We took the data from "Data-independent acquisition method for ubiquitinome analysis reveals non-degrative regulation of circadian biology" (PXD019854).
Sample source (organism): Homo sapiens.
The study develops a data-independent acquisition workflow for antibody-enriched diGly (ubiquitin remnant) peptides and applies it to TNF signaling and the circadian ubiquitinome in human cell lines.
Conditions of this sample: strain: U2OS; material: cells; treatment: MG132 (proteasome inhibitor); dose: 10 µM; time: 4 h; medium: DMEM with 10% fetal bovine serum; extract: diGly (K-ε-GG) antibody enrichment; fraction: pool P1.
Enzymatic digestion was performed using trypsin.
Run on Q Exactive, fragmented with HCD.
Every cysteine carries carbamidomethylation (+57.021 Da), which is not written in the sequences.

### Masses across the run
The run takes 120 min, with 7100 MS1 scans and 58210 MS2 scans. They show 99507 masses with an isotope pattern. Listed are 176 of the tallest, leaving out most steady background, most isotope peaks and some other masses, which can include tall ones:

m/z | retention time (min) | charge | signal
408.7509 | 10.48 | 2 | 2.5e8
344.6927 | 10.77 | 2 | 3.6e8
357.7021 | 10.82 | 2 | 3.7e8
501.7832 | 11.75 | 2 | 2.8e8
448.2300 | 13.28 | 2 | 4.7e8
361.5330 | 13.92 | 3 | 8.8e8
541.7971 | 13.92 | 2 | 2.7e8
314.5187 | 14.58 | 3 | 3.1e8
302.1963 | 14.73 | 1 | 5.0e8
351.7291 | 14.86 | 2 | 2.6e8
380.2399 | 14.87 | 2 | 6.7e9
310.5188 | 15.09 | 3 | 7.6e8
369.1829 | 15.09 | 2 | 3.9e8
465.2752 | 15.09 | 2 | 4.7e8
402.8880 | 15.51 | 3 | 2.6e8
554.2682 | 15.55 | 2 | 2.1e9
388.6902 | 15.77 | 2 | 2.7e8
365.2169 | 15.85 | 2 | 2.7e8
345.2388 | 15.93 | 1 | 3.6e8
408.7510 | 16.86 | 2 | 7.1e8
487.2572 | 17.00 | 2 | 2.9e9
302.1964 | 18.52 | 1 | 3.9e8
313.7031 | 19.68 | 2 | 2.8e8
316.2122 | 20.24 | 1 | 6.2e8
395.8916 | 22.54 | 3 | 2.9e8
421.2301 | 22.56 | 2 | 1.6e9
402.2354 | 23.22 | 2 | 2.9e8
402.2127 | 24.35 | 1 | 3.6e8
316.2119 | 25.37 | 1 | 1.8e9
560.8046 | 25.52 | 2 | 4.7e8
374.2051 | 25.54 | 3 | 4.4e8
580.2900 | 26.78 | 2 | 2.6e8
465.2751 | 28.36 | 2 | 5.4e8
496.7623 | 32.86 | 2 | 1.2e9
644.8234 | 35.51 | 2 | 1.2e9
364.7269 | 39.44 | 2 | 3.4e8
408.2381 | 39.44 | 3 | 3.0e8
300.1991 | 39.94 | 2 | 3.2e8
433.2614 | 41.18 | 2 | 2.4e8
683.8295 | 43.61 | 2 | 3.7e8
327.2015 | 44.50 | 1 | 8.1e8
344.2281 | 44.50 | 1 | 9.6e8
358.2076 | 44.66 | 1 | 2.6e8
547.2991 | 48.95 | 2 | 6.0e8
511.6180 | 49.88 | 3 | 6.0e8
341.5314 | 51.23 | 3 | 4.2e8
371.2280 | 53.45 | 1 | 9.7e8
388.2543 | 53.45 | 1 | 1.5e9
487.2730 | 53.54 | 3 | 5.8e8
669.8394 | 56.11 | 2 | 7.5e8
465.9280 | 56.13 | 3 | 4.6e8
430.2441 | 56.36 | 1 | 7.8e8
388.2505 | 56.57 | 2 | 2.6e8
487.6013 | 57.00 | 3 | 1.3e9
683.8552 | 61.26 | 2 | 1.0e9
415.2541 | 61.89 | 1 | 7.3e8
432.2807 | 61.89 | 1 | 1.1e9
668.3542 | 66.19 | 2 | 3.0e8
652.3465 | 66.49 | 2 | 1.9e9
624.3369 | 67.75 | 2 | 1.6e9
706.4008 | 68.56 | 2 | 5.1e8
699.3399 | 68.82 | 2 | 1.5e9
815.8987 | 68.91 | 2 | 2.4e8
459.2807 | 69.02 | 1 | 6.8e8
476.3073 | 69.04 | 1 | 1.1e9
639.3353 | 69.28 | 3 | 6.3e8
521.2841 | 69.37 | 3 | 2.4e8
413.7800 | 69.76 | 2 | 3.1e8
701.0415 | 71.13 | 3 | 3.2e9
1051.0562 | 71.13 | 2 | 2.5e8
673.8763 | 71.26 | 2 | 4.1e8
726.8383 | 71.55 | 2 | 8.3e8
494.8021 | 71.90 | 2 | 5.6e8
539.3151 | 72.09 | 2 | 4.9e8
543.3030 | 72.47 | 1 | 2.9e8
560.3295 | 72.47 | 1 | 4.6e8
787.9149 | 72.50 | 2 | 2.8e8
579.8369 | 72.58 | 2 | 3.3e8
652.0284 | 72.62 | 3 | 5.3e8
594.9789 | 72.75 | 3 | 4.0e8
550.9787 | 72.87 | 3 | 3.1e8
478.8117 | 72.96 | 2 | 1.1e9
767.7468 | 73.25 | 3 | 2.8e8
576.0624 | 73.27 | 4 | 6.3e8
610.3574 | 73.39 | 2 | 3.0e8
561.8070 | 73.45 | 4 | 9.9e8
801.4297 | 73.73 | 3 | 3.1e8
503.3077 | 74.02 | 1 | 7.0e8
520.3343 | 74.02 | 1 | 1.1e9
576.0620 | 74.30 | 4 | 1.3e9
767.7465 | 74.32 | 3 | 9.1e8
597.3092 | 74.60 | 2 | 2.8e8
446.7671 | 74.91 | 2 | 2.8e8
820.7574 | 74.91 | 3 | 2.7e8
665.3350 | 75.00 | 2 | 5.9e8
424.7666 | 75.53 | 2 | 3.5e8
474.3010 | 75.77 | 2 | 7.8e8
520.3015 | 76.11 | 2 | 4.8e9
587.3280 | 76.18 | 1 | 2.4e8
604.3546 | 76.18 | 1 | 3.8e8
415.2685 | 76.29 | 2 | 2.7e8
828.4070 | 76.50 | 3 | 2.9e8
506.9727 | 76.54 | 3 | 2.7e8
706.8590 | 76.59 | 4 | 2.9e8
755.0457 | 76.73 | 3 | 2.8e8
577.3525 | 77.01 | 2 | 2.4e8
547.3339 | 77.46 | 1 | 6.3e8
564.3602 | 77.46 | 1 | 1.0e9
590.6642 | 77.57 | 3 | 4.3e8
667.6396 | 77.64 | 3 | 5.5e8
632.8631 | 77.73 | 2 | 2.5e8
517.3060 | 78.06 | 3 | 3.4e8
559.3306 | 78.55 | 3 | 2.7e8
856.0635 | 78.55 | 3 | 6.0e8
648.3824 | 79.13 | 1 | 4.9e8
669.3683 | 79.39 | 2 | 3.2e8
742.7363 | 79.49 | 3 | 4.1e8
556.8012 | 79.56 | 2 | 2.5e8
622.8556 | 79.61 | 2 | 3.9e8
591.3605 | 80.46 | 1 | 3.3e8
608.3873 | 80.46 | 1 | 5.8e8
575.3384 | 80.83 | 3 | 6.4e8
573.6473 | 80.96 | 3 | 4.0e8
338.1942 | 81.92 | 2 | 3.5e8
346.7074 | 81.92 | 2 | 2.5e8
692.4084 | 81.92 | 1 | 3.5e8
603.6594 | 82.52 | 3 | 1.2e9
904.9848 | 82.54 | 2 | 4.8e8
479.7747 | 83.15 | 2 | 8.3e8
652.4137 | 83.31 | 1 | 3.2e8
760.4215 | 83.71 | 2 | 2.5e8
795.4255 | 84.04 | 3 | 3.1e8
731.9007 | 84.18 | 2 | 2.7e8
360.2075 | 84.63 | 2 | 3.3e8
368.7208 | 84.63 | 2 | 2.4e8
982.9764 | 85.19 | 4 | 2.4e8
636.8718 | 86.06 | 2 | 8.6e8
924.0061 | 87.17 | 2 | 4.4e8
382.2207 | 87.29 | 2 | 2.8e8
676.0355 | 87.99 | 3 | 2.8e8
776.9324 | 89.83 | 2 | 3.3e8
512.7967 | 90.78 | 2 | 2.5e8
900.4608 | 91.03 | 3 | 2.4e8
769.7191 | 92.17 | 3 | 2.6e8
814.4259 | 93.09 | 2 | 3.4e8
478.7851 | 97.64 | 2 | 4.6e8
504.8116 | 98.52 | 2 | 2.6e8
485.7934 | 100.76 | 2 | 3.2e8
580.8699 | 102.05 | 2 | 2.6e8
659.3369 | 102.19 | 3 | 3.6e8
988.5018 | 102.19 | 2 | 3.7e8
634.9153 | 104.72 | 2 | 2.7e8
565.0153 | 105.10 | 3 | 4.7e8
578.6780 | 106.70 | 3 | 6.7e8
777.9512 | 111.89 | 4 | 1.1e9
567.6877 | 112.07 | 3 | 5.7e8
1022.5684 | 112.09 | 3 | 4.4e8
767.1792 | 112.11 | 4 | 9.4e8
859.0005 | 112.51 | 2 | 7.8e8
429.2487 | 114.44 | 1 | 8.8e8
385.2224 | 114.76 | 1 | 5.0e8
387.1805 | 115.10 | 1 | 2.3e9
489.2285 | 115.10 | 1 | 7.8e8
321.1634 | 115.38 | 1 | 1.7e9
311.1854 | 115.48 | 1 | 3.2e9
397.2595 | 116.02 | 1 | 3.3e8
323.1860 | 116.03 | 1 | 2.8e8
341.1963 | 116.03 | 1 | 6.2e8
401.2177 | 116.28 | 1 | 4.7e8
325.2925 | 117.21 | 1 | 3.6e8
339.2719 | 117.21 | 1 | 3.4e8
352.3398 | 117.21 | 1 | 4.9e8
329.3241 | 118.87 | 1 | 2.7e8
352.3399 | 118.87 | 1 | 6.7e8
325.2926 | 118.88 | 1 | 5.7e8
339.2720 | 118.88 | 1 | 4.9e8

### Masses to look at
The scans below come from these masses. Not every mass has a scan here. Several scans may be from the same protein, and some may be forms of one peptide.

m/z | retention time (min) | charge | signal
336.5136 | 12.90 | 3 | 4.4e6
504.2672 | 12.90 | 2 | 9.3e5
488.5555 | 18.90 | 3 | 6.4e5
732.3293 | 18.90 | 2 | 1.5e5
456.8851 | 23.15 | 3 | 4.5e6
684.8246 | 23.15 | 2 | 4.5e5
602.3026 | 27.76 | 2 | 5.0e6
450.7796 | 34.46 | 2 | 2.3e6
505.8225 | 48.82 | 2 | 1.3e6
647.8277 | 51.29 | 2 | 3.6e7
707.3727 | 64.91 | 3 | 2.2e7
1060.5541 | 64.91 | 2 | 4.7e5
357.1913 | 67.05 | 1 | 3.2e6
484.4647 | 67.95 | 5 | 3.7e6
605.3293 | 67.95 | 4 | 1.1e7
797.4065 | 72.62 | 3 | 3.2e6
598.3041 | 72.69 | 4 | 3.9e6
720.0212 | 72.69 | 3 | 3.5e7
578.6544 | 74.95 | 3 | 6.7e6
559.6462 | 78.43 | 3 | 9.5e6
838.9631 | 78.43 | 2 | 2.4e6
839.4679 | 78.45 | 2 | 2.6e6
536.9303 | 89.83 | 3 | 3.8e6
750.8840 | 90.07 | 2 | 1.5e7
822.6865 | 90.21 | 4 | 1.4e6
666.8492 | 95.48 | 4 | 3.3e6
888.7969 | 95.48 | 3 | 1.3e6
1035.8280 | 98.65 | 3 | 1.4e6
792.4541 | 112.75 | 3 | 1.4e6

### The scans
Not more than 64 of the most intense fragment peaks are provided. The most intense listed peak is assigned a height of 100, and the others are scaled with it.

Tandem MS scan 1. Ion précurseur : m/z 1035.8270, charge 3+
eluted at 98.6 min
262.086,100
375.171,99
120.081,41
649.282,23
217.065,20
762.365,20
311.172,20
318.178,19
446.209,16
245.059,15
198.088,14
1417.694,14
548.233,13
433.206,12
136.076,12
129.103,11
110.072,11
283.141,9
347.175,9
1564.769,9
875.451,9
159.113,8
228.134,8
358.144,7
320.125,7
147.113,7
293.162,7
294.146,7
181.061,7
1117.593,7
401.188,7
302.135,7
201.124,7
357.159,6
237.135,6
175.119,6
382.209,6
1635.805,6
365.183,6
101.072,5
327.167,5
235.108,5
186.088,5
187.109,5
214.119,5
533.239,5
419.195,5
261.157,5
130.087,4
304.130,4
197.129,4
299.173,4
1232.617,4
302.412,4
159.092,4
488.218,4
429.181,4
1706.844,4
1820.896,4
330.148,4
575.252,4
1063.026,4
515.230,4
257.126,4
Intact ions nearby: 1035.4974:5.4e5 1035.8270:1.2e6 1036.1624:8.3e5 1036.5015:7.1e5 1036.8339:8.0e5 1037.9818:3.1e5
Marked peaks:
147.11  y1 +K
261.16  y2 +N
318.18  y3 +G
433.21  y4 +D
548.23  y5 +D
649.28  y6 +T
762.37  y7 +L
875.45  y8 +L
1117.59  y9 +K[+114.0429]
1232.62  y10 +D
1417.69  y12 +GQ
1564.77  y13 +F
1635.81  y14 +A
1706.84  y15 +A
1820.90  y16 +N
262.09  b2 +M[+15.9949]N
375.17  b3 +L
446.21  b4 +A
533.24  b5 +S
129.10  y1-H2O
130.09  y1-NH3
198.09  b2-CH4SO
245.06  b2-NH3
311.17  b3-CH4SO
357.16  b3-H2O
358.14  b3-NH3
382.21  b4-CH4SO
429.18  b4-NH3
515.23  b5-H2O
347.18  a3
186.09  internal NA
214.12  internal VN
228.13  internal NL
235.11  internal SF
257.13  internal NAA
299.17  internal NLA
320.13  internal N[+0.9840]GF
419.20  internal FVN[+0.9840]G
101.07  imm Q
120.08  imm F
Best candidate: M[+15.9949]NLASSFVN[+0.9840]GFVNAAFGQDK[+114.0429]LLTDDGNK selected as M+1 (0.80); else M[+15.9949]NLASSFVNGFVN[+0.9840]AAFGQDK[+114.0429]LLTDDGNK selected as M+1 (0.05)

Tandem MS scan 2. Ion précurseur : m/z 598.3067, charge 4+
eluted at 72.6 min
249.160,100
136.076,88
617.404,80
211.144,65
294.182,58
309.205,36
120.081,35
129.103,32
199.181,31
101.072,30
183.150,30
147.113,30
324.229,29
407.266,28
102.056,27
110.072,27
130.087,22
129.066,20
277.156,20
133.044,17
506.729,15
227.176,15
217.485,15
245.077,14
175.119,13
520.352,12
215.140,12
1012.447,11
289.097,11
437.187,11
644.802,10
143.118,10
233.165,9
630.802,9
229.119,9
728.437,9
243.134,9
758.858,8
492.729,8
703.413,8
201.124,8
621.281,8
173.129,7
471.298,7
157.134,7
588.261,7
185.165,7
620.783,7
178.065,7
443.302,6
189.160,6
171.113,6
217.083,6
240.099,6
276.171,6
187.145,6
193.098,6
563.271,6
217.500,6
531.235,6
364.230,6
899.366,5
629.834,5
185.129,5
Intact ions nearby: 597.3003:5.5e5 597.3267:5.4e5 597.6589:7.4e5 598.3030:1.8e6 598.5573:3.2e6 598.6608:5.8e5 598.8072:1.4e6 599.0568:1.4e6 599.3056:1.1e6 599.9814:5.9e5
Marked peaks:
147.11  y1 +K
294.18  y2 +F
407.27  y3 +I
520.35  y4 +L
617.40  y5 +P
309.21  y5(2+)
277.16  b2 +YI
437.19  b3 +C
588.26  b8(2+)
644.80  b9(2+) +I
758.86  b11(2+) +ID
129.10  y1-H2O
130.09  y1-NH3
276.17  y2-H2O
728.44  y6-NH3
249.16  a2
157.13  internal AI-CO
183.15  internal PL-CO
185.13  internal AI
199.18  internal II-CO
201.12  internal ID-CO
211.14  internal PL
217.08  internal DE-CO
227.18  internal II
229.12  internal ID
245.08  internal DE
289.10  internal CQ
324.23  internal PLI
471.30  internal PLIF
531.24  internal CQK[+114.0429]
101.07  imm Q
102.06  imm E
110.07  imm H
120.08  imm F
133.04  imm C(cam)
136.08  imm Y
Best candidate: YICQK[+114.0429]CHAIIDEQPLIFK (0.99)

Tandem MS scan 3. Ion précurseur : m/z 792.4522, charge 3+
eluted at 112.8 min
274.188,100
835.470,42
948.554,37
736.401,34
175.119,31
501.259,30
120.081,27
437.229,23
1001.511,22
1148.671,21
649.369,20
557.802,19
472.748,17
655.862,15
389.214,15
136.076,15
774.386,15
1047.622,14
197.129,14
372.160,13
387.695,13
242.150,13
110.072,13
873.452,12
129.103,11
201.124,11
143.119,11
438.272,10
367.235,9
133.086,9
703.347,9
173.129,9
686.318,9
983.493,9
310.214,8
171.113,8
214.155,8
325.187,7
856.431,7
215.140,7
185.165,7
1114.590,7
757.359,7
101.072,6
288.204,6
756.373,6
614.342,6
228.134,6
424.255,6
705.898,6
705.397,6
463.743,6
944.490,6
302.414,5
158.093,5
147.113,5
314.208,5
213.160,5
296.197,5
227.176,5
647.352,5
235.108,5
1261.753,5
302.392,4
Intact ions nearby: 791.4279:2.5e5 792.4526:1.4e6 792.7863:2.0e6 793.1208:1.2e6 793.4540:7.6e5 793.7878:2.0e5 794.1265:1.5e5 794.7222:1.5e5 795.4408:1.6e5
Marked peaks:
175.12  y1 +R
274.19  y2 +V
389.21  y3 +D
649.37  y5 +FL
325.19  y5(2+)
736.40  y6 +S
835.47  y7 +V
948.55  y8 +L
1047.62  y9 +V
1148.67  y10 +T
1261.75  y11 +L
242.15  b2 +QL
703.35  b6
774.39  b7 +A
873.45  b8 +V
944.49  b9 +A
1001.51  b10 +G
1114.59  b11 +L
158.09  y1-NH3
372.16  b3-NH3
686.32  b6-NH3
756.37  b7-H2O
757.36  b7-NH3
856.43  b8-NH3
983.49  b10-H2O
101.07  a1
214.16  a2
143.12  internal VA-CO
171.11  internal VA
173.13  internal TV-CO
185.17  internal VL-CO
197.13  internal LT-H2O
201.12  internal TV
213.16  internal VL
215.14  internal LT
227.18  internal LL
228.13  internal QV
235.11  internal SF
296.20  internal LTV-H2O
314.21  internal LTV
120.08  imm F
Best candidate: QLM[+15.9949]SQVAVAGLLTVLVSFLDVR (0.99)

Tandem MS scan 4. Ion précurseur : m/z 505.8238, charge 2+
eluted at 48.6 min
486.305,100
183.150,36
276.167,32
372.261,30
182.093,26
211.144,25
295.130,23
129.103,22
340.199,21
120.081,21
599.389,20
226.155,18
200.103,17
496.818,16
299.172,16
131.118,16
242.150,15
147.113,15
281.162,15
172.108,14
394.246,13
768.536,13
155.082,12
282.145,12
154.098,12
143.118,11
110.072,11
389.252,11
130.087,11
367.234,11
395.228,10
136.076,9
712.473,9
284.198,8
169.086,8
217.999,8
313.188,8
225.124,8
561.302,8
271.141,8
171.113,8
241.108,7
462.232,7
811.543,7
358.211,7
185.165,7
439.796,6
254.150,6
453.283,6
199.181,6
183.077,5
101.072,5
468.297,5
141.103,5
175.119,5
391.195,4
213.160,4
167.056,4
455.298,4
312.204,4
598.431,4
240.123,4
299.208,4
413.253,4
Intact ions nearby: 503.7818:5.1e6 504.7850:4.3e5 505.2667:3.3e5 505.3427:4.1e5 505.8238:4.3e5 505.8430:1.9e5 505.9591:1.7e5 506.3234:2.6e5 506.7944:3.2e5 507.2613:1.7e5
Marked peaks:
147.11  y1 +K
372.26  y3 +PK
486.31  y4 +N
811.54  y7 +LLV
200.10  b2 +AQ
313.19  b3 +L
129.10  y1-H2O
130.09  y1-NH3
468.30  y4-H2O
182.09  b2-H2O
183.08  b2-NH3
172.11  a2
496.82  precursor-H2O(2+)
340.20  internal NPK
101.07  imm Q
Best candidate: AQLLVNPKK (0.95)

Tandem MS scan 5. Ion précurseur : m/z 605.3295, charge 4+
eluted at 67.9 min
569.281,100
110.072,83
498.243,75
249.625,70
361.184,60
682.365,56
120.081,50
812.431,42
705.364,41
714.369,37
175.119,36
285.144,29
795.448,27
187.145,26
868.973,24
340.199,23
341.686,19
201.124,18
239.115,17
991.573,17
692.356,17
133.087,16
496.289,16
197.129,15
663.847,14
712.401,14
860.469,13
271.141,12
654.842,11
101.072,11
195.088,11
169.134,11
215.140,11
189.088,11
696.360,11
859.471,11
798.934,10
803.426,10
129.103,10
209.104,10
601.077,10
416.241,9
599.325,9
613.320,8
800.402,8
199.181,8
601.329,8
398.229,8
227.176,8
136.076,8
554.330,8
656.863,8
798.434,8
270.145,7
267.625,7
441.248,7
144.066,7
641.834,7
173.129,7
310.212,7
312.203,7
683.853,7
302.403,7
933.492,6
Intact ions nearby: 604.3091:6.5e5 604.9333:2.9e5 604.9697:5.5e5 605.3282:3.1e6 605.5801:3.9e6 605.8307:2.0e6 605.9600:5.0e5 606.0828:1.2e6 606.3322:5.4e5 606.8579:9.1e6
Marked peaks:
175.12  y1 +R
361.18  y3 +GE
498.24  y4 +H
249.63  y4(2+)
569.28  y5 +A
285.14  y5(2+)
682.37  y6 +L
341.69  y6(2+)
795.45  y7 +L
398.23  y7(2+)
991.57  y9 +PV
496.29  y9(2+)
340.20  b2 +PK[+114.0429]
441.25  b3 +T
554.33  b4 +I
712.40  b6 +TG
859.47  b7 +F
613.32  b10(2+) +QTH
663.85  b11(2+) +T
714.37  b12(2+) +T
812.43  b14(2+) +PV
868.97  b15(2+) +L
656.86  y12-H2O(2+)
654.84  b11-H2O(2+)
705.36  b12-H2O(2+)
803.43  b14-H2O(2+)
312.20  a2
601.08  precursor-NH3(4+)
169.13  internal PV-CO
187.15  internal TI-CO
195.09  internal HG
197.13  internal PV
199.18  internal LL-CO
209.10  internal AH
215.14  internal TI
227.18  internal LL
239.12  internal TH
310.21  internal PVL
101.07  imm Q
110.07  imm H
120.08  imm F
601.33  precursor-NH3(4+) iso1
Best candidate: PK[+114.0429]TITGFQTHTTPVLLAHGER (0.99)

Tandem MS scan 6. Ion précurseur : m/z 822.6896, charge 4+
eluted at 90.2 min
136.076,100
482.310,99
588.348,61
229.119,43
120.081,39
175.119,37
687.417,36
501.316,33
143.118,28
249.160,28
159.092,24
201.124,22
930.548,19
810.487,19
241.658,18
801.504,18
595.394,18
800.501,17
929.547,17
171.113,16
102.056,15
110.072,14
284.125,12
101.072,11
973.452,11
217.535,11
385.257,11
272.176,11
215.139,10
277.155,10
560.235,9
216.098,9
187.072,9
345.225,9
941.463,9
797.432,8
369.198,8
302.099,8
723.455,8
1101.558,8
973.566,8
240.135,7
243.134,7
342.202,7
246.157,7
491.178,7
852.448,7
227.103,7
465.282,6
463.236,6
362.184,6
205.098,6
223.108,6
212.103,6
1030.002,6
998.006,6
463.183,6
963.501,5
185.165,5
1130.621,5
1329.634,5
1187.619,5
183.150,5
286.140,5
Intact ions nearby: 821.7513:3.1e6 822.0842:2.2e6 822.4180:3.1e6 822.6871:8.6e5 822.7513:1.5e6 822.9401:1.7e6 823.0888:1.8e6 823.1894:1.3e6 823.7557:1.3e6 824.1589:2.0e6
Marked peaks:
175.12  y1 +R
385.26  y3 +PL
482.31  y4 +P
241.66  y4(2+)
595.39  y5 +L
723.46  y6 +Q
810.49  y7 +S
362.18  b3 +[-17.0265]-QHL
1130.62  b8
963.50  b16(2+)
1101.56  b18(2+) +FE
465.28  y4-NH3
284.13  internal PEG
463.18  internal EGFE
560.24  internal PEGFE
101.07  imm Q
102.06  imm E
110.07  imm H
120.08  imm F
136.08  imm Y
Best candidate: [-17.0265]-QHLLHYK[+114.0429]LPNSTLPEGFELYSQLPPLR (0.90)

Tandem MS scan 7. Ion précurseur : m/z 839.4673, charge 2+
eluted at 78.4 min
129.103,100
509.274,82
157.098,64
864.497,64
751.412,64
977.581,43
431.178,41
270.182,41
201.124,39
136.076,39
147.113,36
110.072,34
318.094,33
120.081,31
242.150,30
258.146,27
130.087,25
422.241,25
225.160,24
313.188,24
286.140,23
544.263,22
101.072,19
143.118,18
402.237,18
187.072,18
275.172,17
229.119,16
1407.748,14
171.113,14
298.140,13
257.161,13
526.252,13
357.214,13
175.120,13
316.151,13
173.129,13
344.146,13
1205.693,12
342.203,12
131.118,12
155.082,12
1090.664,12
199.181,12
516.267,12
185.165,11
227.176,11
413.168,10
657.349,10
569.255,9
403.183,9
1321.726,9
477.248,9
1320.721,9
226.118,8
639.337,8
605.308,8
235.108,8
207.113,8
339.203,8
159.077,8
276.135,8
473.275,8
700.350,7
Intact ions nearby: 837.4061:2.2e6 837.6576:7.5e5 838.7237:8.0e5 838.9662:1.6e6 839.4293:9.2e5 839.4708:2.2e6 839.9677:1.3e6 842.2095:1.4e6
Marked peaks:
147.11  y1 +K
275.17  y2 +Q
422.24  y3 +F
509.27  y4 +S
751.41  y5 +K[+114.0429]
864.50  y6 +L
977.58  y7 +L
1090.66  y8 +L
1205.69  y9 +D
1320.72  y10 +D
1407.75  y11 +S
157.10  b2 +GV
270.18  b3 +L
357.21  b4 +S
700.35  b7 +DDL
130.09  y1-NH3
257.16  y2-H2O
258.15  y2-NH3
339.20  b4-H2O
569.26  b6-H2O
129.10  a2
173.13  internal LS-CO
199.18  internal LL-CO
201.12  internal LS
207.11  internal SF-CO
227.18  internal LL
229.12  internal DL
235.11  internal SF
276.14  internal FQ
298.14  internal LSD-H2O
316.15  internal LSD
318.09  internal SDD
342.20  internal DLL
344.15  internal DDL
431.18  internal LSDD
477.25  internal K[+114.0429]SF
605.31  internal K[+114.0429]SFQ
101.07  imm Q
120.08  imm F
1321.73  y10 iso1
Best candidate: GVLSDDLLLK[+114.0429]SFQK selected as M+1 (0.99)

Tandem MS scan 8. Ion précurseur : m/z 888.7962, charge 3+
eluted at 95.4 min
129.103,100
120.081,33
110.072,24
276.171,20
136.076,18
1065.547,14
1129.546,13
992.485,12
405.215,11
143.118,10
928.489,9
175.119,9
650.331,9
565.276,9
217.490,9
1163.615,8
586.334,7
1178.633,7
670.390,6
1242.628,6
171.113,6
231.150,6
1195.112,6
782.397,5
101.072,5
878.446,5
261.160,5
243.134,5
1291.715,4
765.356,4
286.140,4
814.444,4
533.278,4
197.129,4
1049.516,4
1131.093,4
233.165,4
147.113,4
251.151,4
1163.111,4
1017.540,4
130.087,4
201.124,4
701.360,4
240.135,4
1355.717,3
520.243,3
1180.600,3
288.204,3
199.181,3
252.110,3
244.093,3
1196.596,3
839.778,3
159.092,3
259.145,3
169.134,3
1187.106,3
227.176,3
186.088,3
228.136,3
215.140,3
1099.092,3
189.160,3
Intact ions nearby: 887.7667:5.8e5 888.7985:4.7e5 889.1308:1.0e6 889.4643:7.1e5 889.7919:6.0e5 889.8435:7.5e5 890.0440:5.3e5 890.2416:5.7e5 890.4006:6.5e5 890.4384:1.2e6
Marked peaks:
175.12  y1 +R
288.20  y2 +L
650.33  y5 +SQM[+15.9949]
765.36  y6 +D
878.45  y7 +L
992.49  y8 +N
1129.55  y9 +H
565.28  y9(2+)
1242.63  y10 +I
1355.72  y11 +L
1195.11  y20(2+)
839.78  y21(3+) +K
276.17  b2 +FK
405.22  b3 +E
520.24  b4 +D
1049.52  b9
1196.60  b10 +F
586.33  y5-CH4SO
701.36  y6-CH4SO
814.44  y7-CH4SO
928.49  y8-CH4SO
1065.55  y9-CH4SO
533.28  y9-CH4SO(2+)
1178.63  y10-CH4SO
1291.72  y11-CH4SO
1163.11  y20-CH4SO(2+)
259.15  b2-NH3
252.11  b4-NH3(2+)
101.07  imm Q
110.07  imm H
120.08  imm F
1163.62  y20-CH4SO(2+) iso1
Best candidate: FKEDSSLELFLLIHNLDSQM[+15.9949]LR (0.99)

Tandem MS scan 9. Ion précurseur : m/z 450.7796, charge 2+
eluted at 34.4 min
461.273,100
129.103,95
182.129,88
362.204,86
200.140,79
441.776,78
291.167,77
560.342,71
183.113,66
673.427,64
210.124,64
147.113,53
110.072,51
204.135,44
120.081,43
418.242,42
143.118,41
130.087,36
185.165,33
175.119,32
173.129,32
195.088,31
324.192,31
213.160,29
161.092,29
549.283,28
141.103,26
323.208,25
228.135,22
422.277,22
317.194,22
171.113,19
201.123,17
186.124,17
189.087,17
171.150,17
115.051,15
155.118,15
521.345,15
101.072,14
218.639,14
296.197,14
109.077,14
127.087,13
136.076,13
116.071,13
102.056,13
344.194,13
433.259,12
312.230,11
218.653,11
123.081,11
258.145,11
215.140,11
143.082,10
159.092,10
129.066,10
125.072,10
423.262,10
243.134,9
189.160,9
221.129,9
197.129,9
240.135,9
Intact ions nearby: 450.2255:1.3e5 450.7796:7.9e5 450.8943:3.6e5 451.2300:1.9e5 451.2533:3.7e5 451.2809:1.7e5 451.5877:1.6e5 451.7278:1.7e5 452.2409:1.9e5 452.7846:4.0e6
Marked peaks:
147.11  y1 +K
204.14  y2 +G
291.17  y3 +S
362.20  y4 +A
461.27  y5 +V
560.34  y6 +V
673.43  y7 +I
228.14  b2 +QV
129.10  y1-H2O
130.09  y1-NH3
186.12  y2-H2O
344.19  y4-H2O
210.12  b2-H2O
323.21  b3-H2O
324.19  b3-NH3
422.28  b4-H2O
423.26  b4-NH3
521.35  b5-H2O
101.07  a1
200.14  a2
441.78  precursor-H2O(2+)
143.12  internal VA-CO
171.11  internal VA
185.17  internal VI-CO
213.16  internal VI
240.14  internal VAS-H2O
258.15  internal VAS
312.23  internal VIV
Best candidate: QVIVVASGK (0.99)

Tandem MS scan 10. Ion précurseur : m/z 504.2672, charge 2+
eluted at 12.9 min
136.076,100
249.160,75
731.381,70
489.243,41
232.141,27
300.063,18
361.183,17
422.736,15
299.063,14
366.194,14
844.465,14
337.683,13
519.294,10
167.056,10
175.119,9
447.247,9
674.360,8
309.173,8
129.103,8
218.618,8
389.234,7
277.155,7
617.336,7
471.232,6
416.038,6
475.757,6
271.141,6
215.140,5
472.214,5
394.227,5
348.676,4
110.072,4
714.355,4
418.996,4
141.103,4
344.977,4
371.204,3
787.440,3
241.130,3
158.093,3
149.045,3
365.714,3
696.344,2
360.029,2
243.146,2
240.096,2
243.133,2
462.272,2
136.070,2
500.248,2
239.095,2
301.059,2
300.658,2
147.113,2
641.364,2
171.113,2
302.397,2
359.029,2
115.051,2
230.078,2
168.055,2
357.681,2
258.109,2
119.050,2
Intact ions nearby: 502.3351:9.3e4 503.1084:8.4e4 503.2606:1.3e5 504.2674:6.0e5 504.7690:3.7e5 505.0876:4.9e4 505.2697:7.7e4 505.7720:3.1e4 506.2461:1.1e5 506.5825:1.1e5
Marked peaks:
175.12  y1 +R
232.14  y2 +G
361.18  y3 +E
489.24  y4 +Q
731.38  y5 +K[+114.0429]
366.19  y5(2+)
844.47  y6 +L
422.74  y6(2+)
277.16  b2 +YL
519.29  b3 +K[+114.0429]
158.09  y1-NH3
471.23  y4-H2O
472.21  y4-NH3
714.36  y5-NH3
357.68  y5-NH3(2+)
249.16  a2
240.10  internal QE-H2O
258.11  internal QE
371.20  internal K[+114.0429]Q
500.25  internal K[+114.0429]QE
136.08  imm Y
Best candidate: YLK[+114.0429]QEGR (0.99)

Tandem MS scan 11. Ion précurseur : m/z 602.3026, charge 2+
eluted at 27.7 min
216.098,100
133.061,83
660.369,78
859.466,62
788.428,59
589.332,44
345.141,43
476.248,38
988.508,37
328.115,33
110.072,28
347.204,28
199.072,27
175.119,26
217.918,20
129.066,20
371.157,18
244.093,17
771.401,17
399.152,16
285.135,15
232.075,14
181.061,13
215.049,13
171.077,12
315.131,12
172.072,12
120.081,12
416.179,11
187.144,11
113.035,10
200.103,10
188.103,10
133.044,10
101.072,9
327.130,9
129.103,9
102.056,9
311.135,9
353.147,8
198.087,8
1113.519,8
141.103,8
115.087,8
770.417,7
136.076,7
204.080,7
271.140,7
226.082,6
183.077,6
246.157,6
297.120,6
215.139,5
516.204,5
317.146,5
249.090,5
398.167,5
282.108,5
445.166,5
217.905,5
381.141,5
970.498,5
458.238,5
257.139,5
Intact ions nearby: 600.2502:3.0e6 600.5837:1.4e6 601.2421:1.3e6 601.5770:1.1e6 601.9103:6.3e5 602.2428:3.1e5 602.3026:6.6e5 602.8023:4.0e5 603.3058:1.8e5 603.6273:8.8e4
Marked peaks:
175.12  y1 +R
246.16  y2 +A
347.20  y3 +T
476.25  y4 +E
589.33  y5 +I
660.37  y6 +A
788.43  y7 +Q
859.47  y8 +A
988.51  y9 +E
216.10  b2 +TN
345.14  b3 +E
416.18  b4 +A
458.24  y4-H2O
770.42  y7-H2O
771.40  y7-NH3
970.50  y9-H2O
198.09  b2-H2O
199.07  b2-NH3
327.13  b3-H2O
328.12  b3-NH3
398.17  b4-H2O
399.15  b4-NH3
188.10  a2
317.15  a3
200.10  internal AQ
226.08  internal NE-H2O
244.09  internal NE
271.14  internal AQA
297.12  internal NEA-H2O
315.13  internal NEA
101.07  imm Q
102.06  imm E
Best candidate: TNEAQAIETAR (0.99)

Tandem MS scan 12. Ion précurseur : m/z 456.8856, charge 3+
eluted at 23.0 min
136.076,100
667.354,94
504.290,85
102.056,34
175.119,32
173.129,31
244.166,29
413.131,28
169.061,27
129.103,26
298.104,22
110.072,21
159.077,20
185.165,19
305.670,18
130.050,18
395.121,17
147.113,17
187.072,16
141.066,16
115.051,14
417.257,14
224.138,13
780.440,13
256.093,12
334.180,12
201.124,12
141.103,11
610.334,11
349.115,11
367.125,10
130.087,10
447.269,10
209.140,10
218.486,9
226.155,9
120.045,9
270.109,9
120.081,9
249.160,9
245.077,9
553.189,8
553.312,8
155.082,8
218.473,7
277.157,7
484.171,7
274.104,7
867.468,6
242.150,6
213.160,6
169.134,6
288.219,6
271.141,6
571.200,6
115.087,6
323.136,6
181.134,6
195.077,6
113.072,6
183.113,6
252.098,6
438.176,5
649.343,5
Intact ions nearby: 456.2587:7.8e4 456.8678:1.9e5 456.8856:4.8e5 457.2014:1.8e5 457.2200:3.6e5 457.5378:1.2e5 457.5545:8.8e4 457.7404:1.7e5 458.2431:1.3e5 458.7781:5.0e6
Marked peaks:
175.12  y1 +R
417.26  y2 +K[+114.0429]
504.29  y3 +S
667.35  y4 +Y
334.18  y4(2+)
780.44  y5 +L
867.47  y6 +S
187.07  b2 +EG
649.34  y4-H2O
169.06  b2-H2O
298.10  b3-H2O
413.13  b4-H2O
484.17  b5-H2O
571.20  b6-H2O
102.06  a1
159.08  a2
173.13  internal SL-CO
183.11  internal SL-H2O
201.12  internal SL
245.08  internal ED
249.16  internal LY-CO
256.09  internal DAS-H2O
274.10  internal DAS
277.16  internal LY
136.08  imm Y
Best candidate: EGEDASLYSK[+114.0429]R (0.99)

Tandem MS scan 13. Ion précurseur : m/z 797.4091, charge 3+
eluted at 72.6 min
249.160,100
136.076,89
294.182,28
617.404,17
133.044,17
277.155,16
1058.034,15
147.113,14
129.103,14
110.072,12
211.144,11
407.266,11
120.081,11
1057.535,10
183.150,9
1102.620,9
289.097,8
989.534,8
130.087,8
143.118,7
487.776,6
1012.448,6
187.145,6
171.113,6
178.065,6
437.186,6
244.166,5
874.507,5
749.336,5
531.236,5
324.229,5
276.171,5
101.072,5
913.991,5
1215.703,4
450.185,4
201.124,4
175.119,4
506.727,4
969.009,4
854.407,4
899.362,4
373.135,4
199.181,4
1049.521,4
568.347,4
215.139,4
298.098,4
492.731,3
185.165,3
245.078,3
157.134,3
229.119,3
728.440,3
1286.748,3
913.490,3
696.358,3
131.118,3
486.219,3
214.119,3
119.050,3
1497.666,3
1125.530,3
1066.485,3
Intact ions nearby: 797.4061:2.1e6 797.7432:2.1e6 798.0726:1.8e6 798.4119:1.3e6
The same neutral mass as scan 2, in a different charge state and at about the same time. Recurring here: that scan's b2, b3, y1, y2, y3 and y5.
Marked peaks:
147.11  y1 +K
294.18  y2 +F
407.27  y3 +I
617.40  y5 +PL
874.51  y7 +EQ
989.53  y8 +D
1102.62  y9 +I
1215.70  y10 +I
1286.75  y11 +A
913.49  y14(2+) +K[+114.0429]CH
1057.54  y16(2+) +CQ
277.16  b2 +YI
437.19  b3 +C
129.10  y1-H2O
130.09  y1-NH3
276.17  y2-H2O
728.44  y6-NH3
969.01  y15-NH3(2+)
249.16  a2
183.15  internal PL-CO
201.12  internal ID-CO
211.14  internal PL
229.12  internal ID
245.08  internal DE
289.10  internal CQ
298.10  internal CH
324.23  internal PLI
373.14  internal DEQ
486.22  internal IDEQ
531.24  internal CQK[+114.0429]
101.07  imm Q
110.07  imm H
120.08  imm F
133.04  imm C(cam)
136.08  imm Y
913.99  y14(2+) iso1
1058.03  y16(2+) iso1
Best candidate: YICQK[+114.0429]CHAIIDEQPLIFK (0.99)

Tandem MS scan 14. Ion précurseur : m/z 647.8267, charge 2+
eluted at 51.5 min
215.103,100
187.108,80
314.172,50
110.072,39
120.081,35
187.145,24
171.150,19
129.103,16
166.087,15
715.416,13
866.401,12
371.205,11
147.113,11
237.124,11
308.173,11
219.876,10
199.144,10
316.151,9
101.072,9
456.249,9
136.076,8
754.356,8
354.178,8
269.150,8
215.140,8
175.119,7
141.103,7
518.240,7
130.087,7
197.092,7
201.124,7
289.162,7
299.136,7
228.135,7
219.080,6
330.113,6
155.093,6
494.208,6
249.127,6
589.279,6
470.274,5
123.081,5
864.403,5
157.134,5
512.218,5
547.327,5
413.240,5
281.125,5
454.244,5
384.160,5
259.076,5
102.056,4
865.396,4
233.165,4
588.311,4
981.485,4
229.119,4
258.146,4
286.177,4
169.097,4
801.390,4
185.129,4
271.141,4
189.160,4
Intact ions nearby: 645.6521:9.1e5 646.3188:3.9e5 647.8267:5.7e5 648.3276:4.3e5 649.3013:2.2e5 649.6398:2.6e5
Marked peaks:
166.09  y1 +F
237.12  y2 +A
384.16  y3 +M[+15.9949]
512.22  y4 +Q
754.36  y5 +K[+114.0429]
981.49  y7 +VQ
215.10  b2 +DV
314.17  b3 +V
413.24  b4 +V
456.25  b7(2+) +QK[+114.0429]Q
494.21  y4-H2O
865.40  y6-NH3
197.09  b2-H2O
187.11  a2
286.18  a3
171.15  internal VV-CO
199.14  internal VV
219.08  internal M[+15.9949]A
228.14  internal VQ
371.21  internal QK[+114.0429]
470.27  internal VQK[+114.0429]
518.24  internal K[+114.0429]QM[+15.9949]
589.28  internal K[+114.0429]QM[+15.9949]A
101.07  imm Q
120.08  imm F
Best candidate: DVVVQK[+114.0429]QM[+15.9949]AF (0.99)

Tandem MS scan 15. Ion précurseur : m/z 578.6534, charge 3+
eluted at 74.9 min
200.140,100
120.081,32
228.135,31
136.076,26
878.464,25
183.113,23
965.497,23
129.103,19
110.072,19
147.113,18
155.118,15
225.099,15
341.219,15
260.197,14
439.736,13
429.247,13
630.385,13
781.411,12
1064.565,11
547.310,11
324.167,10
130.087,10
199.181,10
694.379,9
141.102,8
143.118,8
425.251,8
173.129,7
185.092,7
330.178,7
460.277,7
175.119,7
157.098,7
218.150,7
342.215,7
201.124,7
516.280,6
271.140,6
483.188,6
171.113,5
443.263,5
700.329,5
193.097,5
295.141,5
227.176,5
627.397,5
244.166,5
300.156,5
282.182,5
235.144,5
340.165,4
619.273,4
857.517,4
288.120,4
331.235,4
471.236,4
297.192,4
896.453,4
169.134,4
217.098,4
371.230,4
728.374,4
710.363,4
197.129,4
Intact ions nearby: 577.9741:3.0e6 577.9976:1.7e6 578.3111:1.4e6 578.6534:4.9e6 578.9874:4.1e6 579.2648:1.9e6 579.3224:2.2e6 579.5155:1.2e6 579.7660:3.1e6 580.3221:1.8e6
Marked peaks:
147.11  y1 +K
260.20  y2 +L
460.28  y4 +AE
547.31  y5 +S
694.38  y6 +F
781.41  y7 +S
878.46  y8 +P
439.74  y8(2+)
965.50  y9 +S
1064.57  y10 +V
228.14  b2 +NL
341.22  b3 +L
129.10  y1-H2O
130.09  y1-NH3
371.23  y3-H2O
200.14  a2
157.10  internal SP-CO
173.13  internal LS-CO
183.11  internal LS-H2O
185.09  internal SP
199.18  internal LL-CO
201.12  internal LS
227.18  internal LL
288.12  internal SAE
330.18  internal SK[+114.0429]
342.22  internal K[+114.0429]V
425.25  internal LSK[+114.0429]-H2O
429.25  internal SK[+114.0429]V
443.26  internal LSK[+114.0429]
516.28  internal SK[+114.0429]VS
619.27  internal PSFSAE
120.08  imm F
Best candidate: NLLSK[+114.0429]VSPSFSAELK (0.99)

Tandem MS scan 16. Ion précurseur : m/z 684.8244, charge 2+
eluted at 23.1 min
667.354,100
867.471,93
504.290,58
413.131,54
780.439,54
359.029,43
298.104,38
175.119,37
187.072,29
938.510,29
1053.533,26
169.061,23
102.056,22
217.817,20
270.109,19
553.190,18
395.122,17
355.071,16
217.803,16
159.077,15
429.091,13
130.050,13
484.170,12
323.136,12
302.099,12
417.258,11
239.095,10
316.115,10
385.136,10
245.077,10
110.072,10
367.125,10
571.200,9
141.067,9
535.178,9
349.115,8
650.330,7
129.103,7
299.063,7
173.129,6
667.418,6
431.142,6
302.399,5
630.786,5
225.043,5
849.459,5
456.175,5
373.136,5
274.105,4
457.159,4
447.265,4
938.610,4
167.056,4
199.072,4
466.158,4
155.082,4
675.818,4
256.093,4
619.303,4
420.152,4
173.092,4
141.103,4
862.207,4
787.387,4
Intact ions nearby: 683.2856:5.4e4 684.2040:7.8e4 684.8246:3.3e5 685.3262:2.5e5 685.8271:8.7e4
Same neutral mass as scan 12, in a different charge state and at about the same time. Recurring here: that scan's b2, y1, y2, y3, y4, y5 and y6.
Marked peaks:
175.12  y1 +R
417.26  y2 +K[+114.0429]
504.29  y3 +S
667.35  y4 +Y
780.44  y5 +L
867.47  y6 +S
938.51  y7 +A
1053.53  y8 +D
187.07  b2 +EG
316.12  b3 +E
431.14  b4 +D
650.33  y4-NH3
849.46  y6-H2O
169.06  b2-H2O
298.10  b3-H2O
413.13  b4-H2O
484.17  b5-H2O
571.20  b6-H2O
102.06  a1
159.08  a2
675.82  precursor-H2O(2+)
245.08  internal ED
256.09  internal DAS-H2O
274.11  internal DAS
302.10  internal GED
373.14  internal GEDA
Best candidate: EGEDASLYSK[+114.0429]R (0.99)

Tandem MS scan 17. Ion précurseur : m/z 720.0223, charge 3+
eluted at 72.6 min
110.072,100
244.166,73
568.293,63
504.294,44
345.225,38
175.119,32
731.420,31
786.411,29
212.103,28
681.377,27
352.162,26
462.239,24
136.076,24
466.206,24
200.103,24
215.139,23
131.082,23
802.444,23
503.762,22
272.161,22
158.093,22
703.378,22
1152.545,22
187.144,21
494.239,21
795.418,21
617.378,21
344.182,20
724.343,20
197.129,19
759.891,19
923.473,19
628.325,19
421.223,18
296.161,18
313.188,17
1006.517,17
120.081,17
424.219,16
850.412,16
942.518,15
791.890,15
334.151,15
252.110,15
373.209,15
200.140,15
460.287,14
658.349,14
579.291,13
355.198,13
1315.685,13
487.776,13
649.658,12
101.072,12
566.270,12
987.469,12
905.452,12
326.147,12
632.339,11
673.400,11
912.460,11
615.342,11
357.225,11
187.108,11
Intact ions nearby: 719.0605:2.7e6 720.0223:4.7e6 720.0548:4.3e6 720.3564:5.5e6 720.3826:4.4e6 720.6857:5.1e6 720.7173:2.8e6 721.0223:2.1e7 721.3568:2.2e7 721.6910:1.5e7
Marked peaks:
175.12  y1 +R
421.22  y3 +M[+15.9949]V
568.29  y4 +F
681.38  y5 +L
795.42  y6 +N
1006.52  y8 +PN
503.76  y8(2+)
296.16  b3 +[-17.0265]-QLA
424.22  b4 +Q
724.34  b6 +YH
1152.55  b9 +AK[+114.0429]D
158.09  y1-NH3
357.23  y3-CH4SO
504.29  y4-CH4SO
617.38  y5-CH4SO
731.42  y6-CH4SO
942.52  y8-CH4SO
197.13  a2
313.19  internal LAQ
326.15  internal PNN
566.27  internal HAK[+114.0429]D
101.07  imm Q
110.07  imm H
120.08  imm F
136.08  imm Y
Best candidate: [-17.0265]-QLAQYHAK[+114.0429]DPNNLFM[+15.9949]VR (0.99)

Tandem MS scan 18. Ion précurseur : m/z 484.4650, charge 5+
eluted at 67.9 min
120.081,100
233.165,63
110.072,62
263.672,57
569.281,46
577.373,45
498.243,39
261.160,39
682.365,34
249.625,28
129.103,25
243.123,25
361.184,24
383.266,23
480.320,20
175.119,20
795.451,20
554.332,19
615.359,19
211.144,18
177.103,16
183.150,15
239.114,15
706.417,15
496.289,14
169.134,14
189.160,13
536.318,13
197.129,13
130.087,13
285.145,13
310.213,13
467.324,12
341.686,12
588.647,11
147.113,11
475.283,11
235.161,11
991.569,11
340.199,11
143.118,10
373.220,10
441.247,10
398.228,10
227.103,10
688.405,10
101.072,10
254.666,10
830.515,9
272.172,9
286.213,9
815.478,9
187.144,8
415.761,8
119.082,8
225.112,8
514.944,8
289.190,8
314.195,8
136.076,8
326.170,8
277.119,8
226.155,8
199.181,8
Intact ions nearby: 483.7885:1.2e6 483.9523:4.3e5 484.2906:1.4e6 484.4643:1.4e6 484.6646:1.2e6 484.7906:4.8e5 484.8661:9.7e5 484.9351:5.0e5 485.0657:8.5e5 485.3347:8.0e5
Same neutral mass as scan 5, in a different charge state and at about the same time. Recurring here: scan 5's y5, y5(2+), y6, y6(2+), y7, y7(2+), y9 and y9(2+).
Marked peaks:
175.12  y1 +R
361.18  y3 +GE
498.24  y4 +H
249.63  y4(2+)
569.28  y5 +A
285.15  y5(2+)
682.37  y6 +L
341.69  y6(2+)
795.45  y7 +L
398.23  y7(2+)
991.57  y9 +PV
496.29  y9(2+)
588.65  y16(3+)
340.20  b2 +PK[+114.0429]
441.25  b3 +T
554.33  b4 +I
536.32  b4-H2O
169.13  internal PV-CO
197.13  internal PV
239.11  internal TH
310.21  internal PVL
101.07  imm Q
110.07  imm H
120.08  imm F
Best candidate: PK[+114.0429]TITGFQTHTTPVLLAHGER (0.99)

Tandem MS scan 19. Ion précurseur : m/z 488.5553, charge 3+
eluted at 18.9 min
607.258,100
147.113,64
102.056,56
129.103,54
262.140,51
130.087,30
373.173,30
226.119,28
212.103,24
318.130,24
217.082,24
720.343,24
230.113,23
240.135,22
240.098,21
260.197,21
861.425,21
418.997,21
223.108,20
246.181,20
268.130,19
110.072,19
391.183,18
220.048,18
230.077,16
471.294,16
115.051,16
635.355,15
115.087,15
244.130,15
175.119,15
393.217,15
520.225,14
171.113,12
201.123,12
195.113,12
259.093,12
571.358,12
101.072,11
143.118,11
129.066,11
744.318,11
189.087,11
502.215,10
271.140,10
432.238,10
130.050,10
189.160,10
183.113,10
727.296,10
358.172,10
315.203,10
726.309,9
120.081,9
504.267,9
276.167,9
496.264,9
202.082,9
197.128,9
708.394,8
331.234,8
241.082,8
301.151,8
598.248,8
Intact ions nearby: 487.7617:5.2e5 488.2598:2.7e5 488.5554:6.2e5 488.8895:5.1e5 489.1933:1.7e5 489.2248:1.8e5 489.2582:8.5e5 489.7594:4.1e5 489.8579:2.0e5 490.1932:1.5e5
Marked peaks:
147.11  y1 +K
262.14  y2 +D
391.18  y3 +E
520.23  y4 +E
607.26  y5 +S
720.34  y6 +L
358.17  b2 +DK[+114.0429]
744.32  b5 +EQE
129.10  y1-H2O
130.09  y1-NH3
244.13  y2-H2O
373.17  y3-H2O
502.22  y4-H2O
598.25  b4-NH3
726.31  b5-H2O
727.30  b5-NH3
101.07  imm Q
102.06  imm E
Best candidate: DK[+114.0429]EQELSEEDK (0.99)

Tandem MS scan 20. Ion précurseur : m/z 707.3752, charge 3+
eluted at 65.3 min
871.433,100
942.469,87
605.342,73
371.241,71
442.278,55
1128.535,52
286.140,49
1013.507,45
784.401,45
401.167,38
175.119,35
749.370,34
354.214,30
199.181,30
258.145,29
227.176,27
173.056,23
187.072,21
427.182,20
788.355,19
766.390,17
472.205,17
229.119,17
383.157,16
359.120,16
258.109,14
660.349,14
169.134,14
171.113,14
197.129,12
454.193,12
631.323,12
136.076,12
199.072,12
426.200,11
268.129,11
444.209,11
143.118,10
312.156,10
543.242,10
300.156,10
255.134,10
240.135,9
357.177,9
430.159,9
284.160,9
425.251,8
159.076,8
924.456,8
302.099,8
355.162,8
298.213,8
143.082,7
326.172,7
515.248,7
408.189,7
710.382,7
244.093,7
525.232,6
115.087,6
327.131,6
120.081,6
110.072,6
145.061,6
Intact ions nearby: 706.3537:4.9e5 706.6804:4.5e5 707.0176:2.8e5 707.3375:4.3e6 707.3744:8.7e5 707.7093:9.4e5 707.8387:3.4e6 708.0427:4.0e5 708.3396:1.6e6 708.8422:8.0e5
Marked peaks:
175.12  y1 +R
788.36  y7
749.37  y13(2+)
227.18  b2 +LL
298.21  b3 +A
199.18  a2
Best candidate: LLAEPVPGIK[+114.0429]AEPDESNAR (0.90)

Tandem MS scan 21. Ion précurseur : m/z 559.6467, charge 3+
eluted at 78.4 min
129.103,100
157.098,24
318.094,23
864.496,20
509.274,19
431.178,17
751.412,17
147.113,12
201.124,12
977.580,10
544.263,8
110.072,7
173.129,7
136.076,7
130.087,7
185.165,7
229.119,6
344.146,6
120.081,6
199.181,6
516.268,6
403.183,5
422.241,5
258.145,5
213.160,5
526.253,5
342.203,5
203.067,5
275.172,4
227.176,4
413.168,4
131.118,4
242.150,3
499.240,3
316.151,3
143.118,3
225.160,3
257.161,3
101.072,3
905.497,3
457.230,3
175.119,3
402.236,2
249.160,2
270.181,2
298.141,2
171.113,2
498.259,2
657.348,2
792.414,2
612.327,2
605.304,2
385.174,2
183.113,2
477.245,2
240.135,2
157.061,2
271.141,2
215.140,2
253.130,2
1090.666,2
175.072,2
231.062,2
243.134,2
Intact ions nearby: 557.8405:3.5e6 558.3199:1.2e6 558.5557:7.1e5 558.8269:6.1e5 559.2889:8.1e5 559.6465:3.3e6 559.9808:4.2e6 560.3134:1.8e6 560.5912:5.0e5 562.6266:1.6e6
Marked peaks:
147.11  y1 +K
275.17  y2 +Q
422.24  y3 +F
509.27  y4 +S
751.41  y5 +K[+114.0429]
864.50  y6 +L
977.58  y7 +L
1090.67  y8 +L
157.10  b2 +GV
270.18  b3 +L
130.09  y1-NH3
257.16  y2-H2O
258.15  y2-NH3
129.10  a2
173.13  internal LS-CO
175.07  internal SD-CO
183.11  internal LS-H2O
185.17  internal VL-CO
199.18  internal LL-CO
201.12  internal LS
203.07  internal SD
213.16  internal VL
227.18  internal LL
229.12  internal DL
231.06  internal DD
298.14  internal LSD-H2O
316.15  internal LSD
318.09  internal SDD
342.20  internal DLL
344.15  internal DDL
431.18  internal LSDD
457.23  internal DDLL
477.25  internal K[+114.0429]SF
605.30  internal K[+114.0429]SFQ
101.07  imm Q
120.08  imm F
Best candidate: GVLSDDLLLK[+114.0429]SFQK (0.99)

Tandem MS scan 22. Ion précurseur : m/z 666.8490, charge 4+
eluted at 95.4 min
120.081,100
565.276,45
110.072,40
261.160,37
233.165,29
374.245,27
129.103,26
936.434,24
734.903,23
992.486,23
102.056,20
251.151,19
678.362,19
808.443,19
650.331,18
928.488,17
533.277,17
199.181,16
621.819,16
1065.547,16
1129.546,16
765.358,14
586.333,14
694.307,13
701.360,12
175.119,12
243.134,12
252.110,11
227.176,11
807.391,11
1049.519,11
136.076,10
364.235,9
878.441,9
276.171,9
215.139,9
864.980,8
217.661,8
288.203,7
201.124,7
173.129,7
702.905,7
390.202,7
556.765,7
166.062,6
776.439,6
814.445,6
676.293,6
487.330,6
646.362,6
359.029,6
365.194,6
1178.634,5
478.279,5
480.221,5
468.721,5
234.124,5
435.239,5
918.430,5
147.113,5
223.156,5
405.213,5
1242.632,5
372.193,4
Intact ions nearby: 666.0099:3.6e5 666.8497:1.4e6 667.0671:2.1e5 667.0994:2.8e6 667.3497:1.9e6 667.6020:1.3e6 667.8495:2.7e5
The same neutral mass as scan 8, at another charge and at about the same time. Recurring here: scan 8's y2, y5, y6, y7, y8, y9, y9(2+) and y10.
Marked peaks:
175.12  y1 +R
288.20  y2 +L
435.24  y3 +M[+15.9949]
650.33  y5 +SQ
765.36  y6 +D
878.44  y7 +L
992.49  y8 +N
1129.55  y9 +H
565.28  y9(2+)
1242.63  y10 +I
621.82  y10(2+)
678.36  y11(2+) +L
734.90  y12(2+) +L
808.44  y13(2+) +F
864.98  y14(2+) +L
276.17  b2 +FK
405.21  b3 +E
694.31  b6 +DSS
807.39  b7 +L
936.43  b8 +E
468.72  b8(2+)
1049.52  b9 +L
701.36  b18(3+)
586.33  y5-CH4SO
814.45  y7-CH4SO
928.49  y8-CH4SO
1065.55  y9-CH4SO
533.28  y9-CH4SO(2+)
556.77  y9-NH3(2+)
1178.63  y10-CH4SO
646.36  y11-CH4SO(2+)
702.91  y12-CH4SO(2+)
776.44  y13-CH4SO(2+)
252.11  b4-NH3(2+)
676.29  b6-H2O
918.43  b8-H2O
173.13  internal SL-CO
199.18  internal LL-CO
201.12  internal SL
215.14  internal LE-CO
223.16  internal IH-CO
227.18  internal LL
233.17  internal LF-CO
243.13  internal LE
251.15  internal IH
261.16  internal LF
364.24  internal LIH
365.19  internal IHN
372.19  internal ELF-H2O
374.25  internal LFL
390.20  internal ELF
478.28  internal LIHN
480.22  internal HNLD
487.33  internal LFLL
102.06  imm E
110.07  imm H
120.08  imm F
Best candidate: FKEDSSLELFLLIHNLDSQM[+15.9949]LR (0.99)

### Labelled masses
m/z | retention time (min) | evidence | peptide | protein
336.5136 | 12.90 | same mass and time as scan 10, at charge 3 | YLK[+114.0429]QEGR | TTLL5
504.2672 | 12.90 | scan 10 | YLK[+114.0429]QEGR | TTLL5
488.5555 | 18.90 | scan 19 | DK[+114.0429]EQELSEEDK | PSMD2
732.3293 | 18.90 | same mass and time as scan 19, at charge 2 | DK[+114.0429]EQELSEEDK | PSMD2
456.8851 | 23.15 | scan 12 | EGEDASLYSK[+114.0429]R | TTLL5
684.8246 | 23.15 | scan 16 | EGEDASLYSK[+114.0429]R | TTLL5
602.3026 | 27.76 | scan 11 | TNEAQAIETAR | UBE2N (or a close relative)
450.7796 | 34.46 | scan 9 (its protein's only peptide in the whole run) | QVIVVASGK | NUBPL (rests on one peptide)
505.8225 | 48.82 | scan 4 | AQLLVNPKK | ORC2
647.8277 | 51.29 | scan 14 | DVVVQK[+114.0429]QM[+15.9949]AF | PSMD2
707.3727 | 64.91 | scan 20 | LLAEPVPGIK[+114.0429]AEPDESNAR | UBE2N (or a close relative)
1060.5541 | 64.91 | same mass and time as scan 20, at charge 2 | LLAEPVPGIK[+114.0429]AEPDESNAR | UBE2N (or a close relative)
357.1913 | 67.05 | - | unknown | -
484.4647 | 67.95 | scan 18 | PK[+114.0429]TITGFQTHTTPVLLAHGER | PSMD2
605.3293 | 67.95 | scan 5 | PK[+114.0429]TITGFQTHTTPVLLAHGER | PSMD2
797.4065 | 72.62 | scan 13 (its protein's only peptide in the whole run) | YICQK[+114.0429]CHAIIDEQPLIFK | LIMS1 (or a close relative) (rests on one peptide)
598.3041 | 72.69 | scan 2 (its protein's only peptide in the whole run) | YICQK[+114.0429]CHAIIDEQPLIFK | LIMS1 (or a close relative) (rests on one peptide)
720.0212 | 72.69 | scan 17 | [-17.0265]-QLAQYHAK[+114.0429]DPNNLFM[+15.9949]VR | PSMD2
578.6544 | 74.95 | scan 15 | NLLSK[+114.0429]VSPSFSAELK | ORC2
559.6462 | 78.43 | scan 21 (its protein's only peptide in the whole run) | GVLSDDLLLK[+114.0429]SFQK | SPATA2L (rests on one peptide)
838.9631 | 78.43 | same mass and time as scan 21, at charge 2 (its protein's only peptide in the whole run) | GVLSDDLLLK[+114.0429]SFQK | SPATA2L (rests on one peptide)
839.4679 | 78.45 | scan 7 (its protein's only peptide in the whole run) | GVLSDDLLLK[+114.0429]SFQK selected as M+1 | SPATA2L (rests on one peptide)
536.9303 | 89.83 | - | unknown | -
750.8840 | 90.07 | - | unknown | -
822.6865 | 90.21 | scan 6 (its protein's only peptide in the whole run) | [-17.0265]-QHLLHYK[+114.0429]LPNSTLPEGFELYSQLPPLR | RPAP1 (rests on one peptide)
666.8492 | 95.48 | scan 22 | FKEDSSLELFLLIHNLDSQM[+15.9949]LR | ORC2
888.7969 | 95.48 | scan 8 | FKEDSSLELFLLIHNLDSQM[+15.9949]LR | ORC2
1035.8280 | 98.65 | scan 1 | M[+15.9949]NLASSFVN[+0.9840]GFVNAAFGQDK[+114.0429]LLTDDGNK selected as M+1 (uncertain) | PSMD2
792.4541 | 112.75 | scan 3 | QLM[+15.9949]SQVAVAGLLTVLVSFLDVR | PSMD2

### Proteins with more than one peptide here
- Scans 1, 3, 5, 14, 17, 18 and 19: 6 peptides of 26S proteasome non-ATPase regulatory subunit 2 (PSMD2, Q13200). These scans cover residues 40-50, 287-296, 370-397, 747-763, 786-807 and 859-879 of its 908 residues.
- Scans 4, 8, 15 and 22: 3 peptides of Origin recognition complex subunit 2 (ORC2, Q13416). These scans cover residues 40-48, 274-288 and 380-401 of its 577 residues.
- Scans 10, 12 and 16: 2 peptides of Tubulin polyglutamylase TTLL5 (TTLL5, Q6EMB2). These scans cover residues 302-308 and 1013-1023 of its 1281 residues.
- Scans 11 and 20: 2 peptides of Ubiquitin-conjugating enzyme E2 N (UBE2N, P61088). These scans cover residues 15-33 and 131-141 of its 152 residues. Each could also come from a close relative.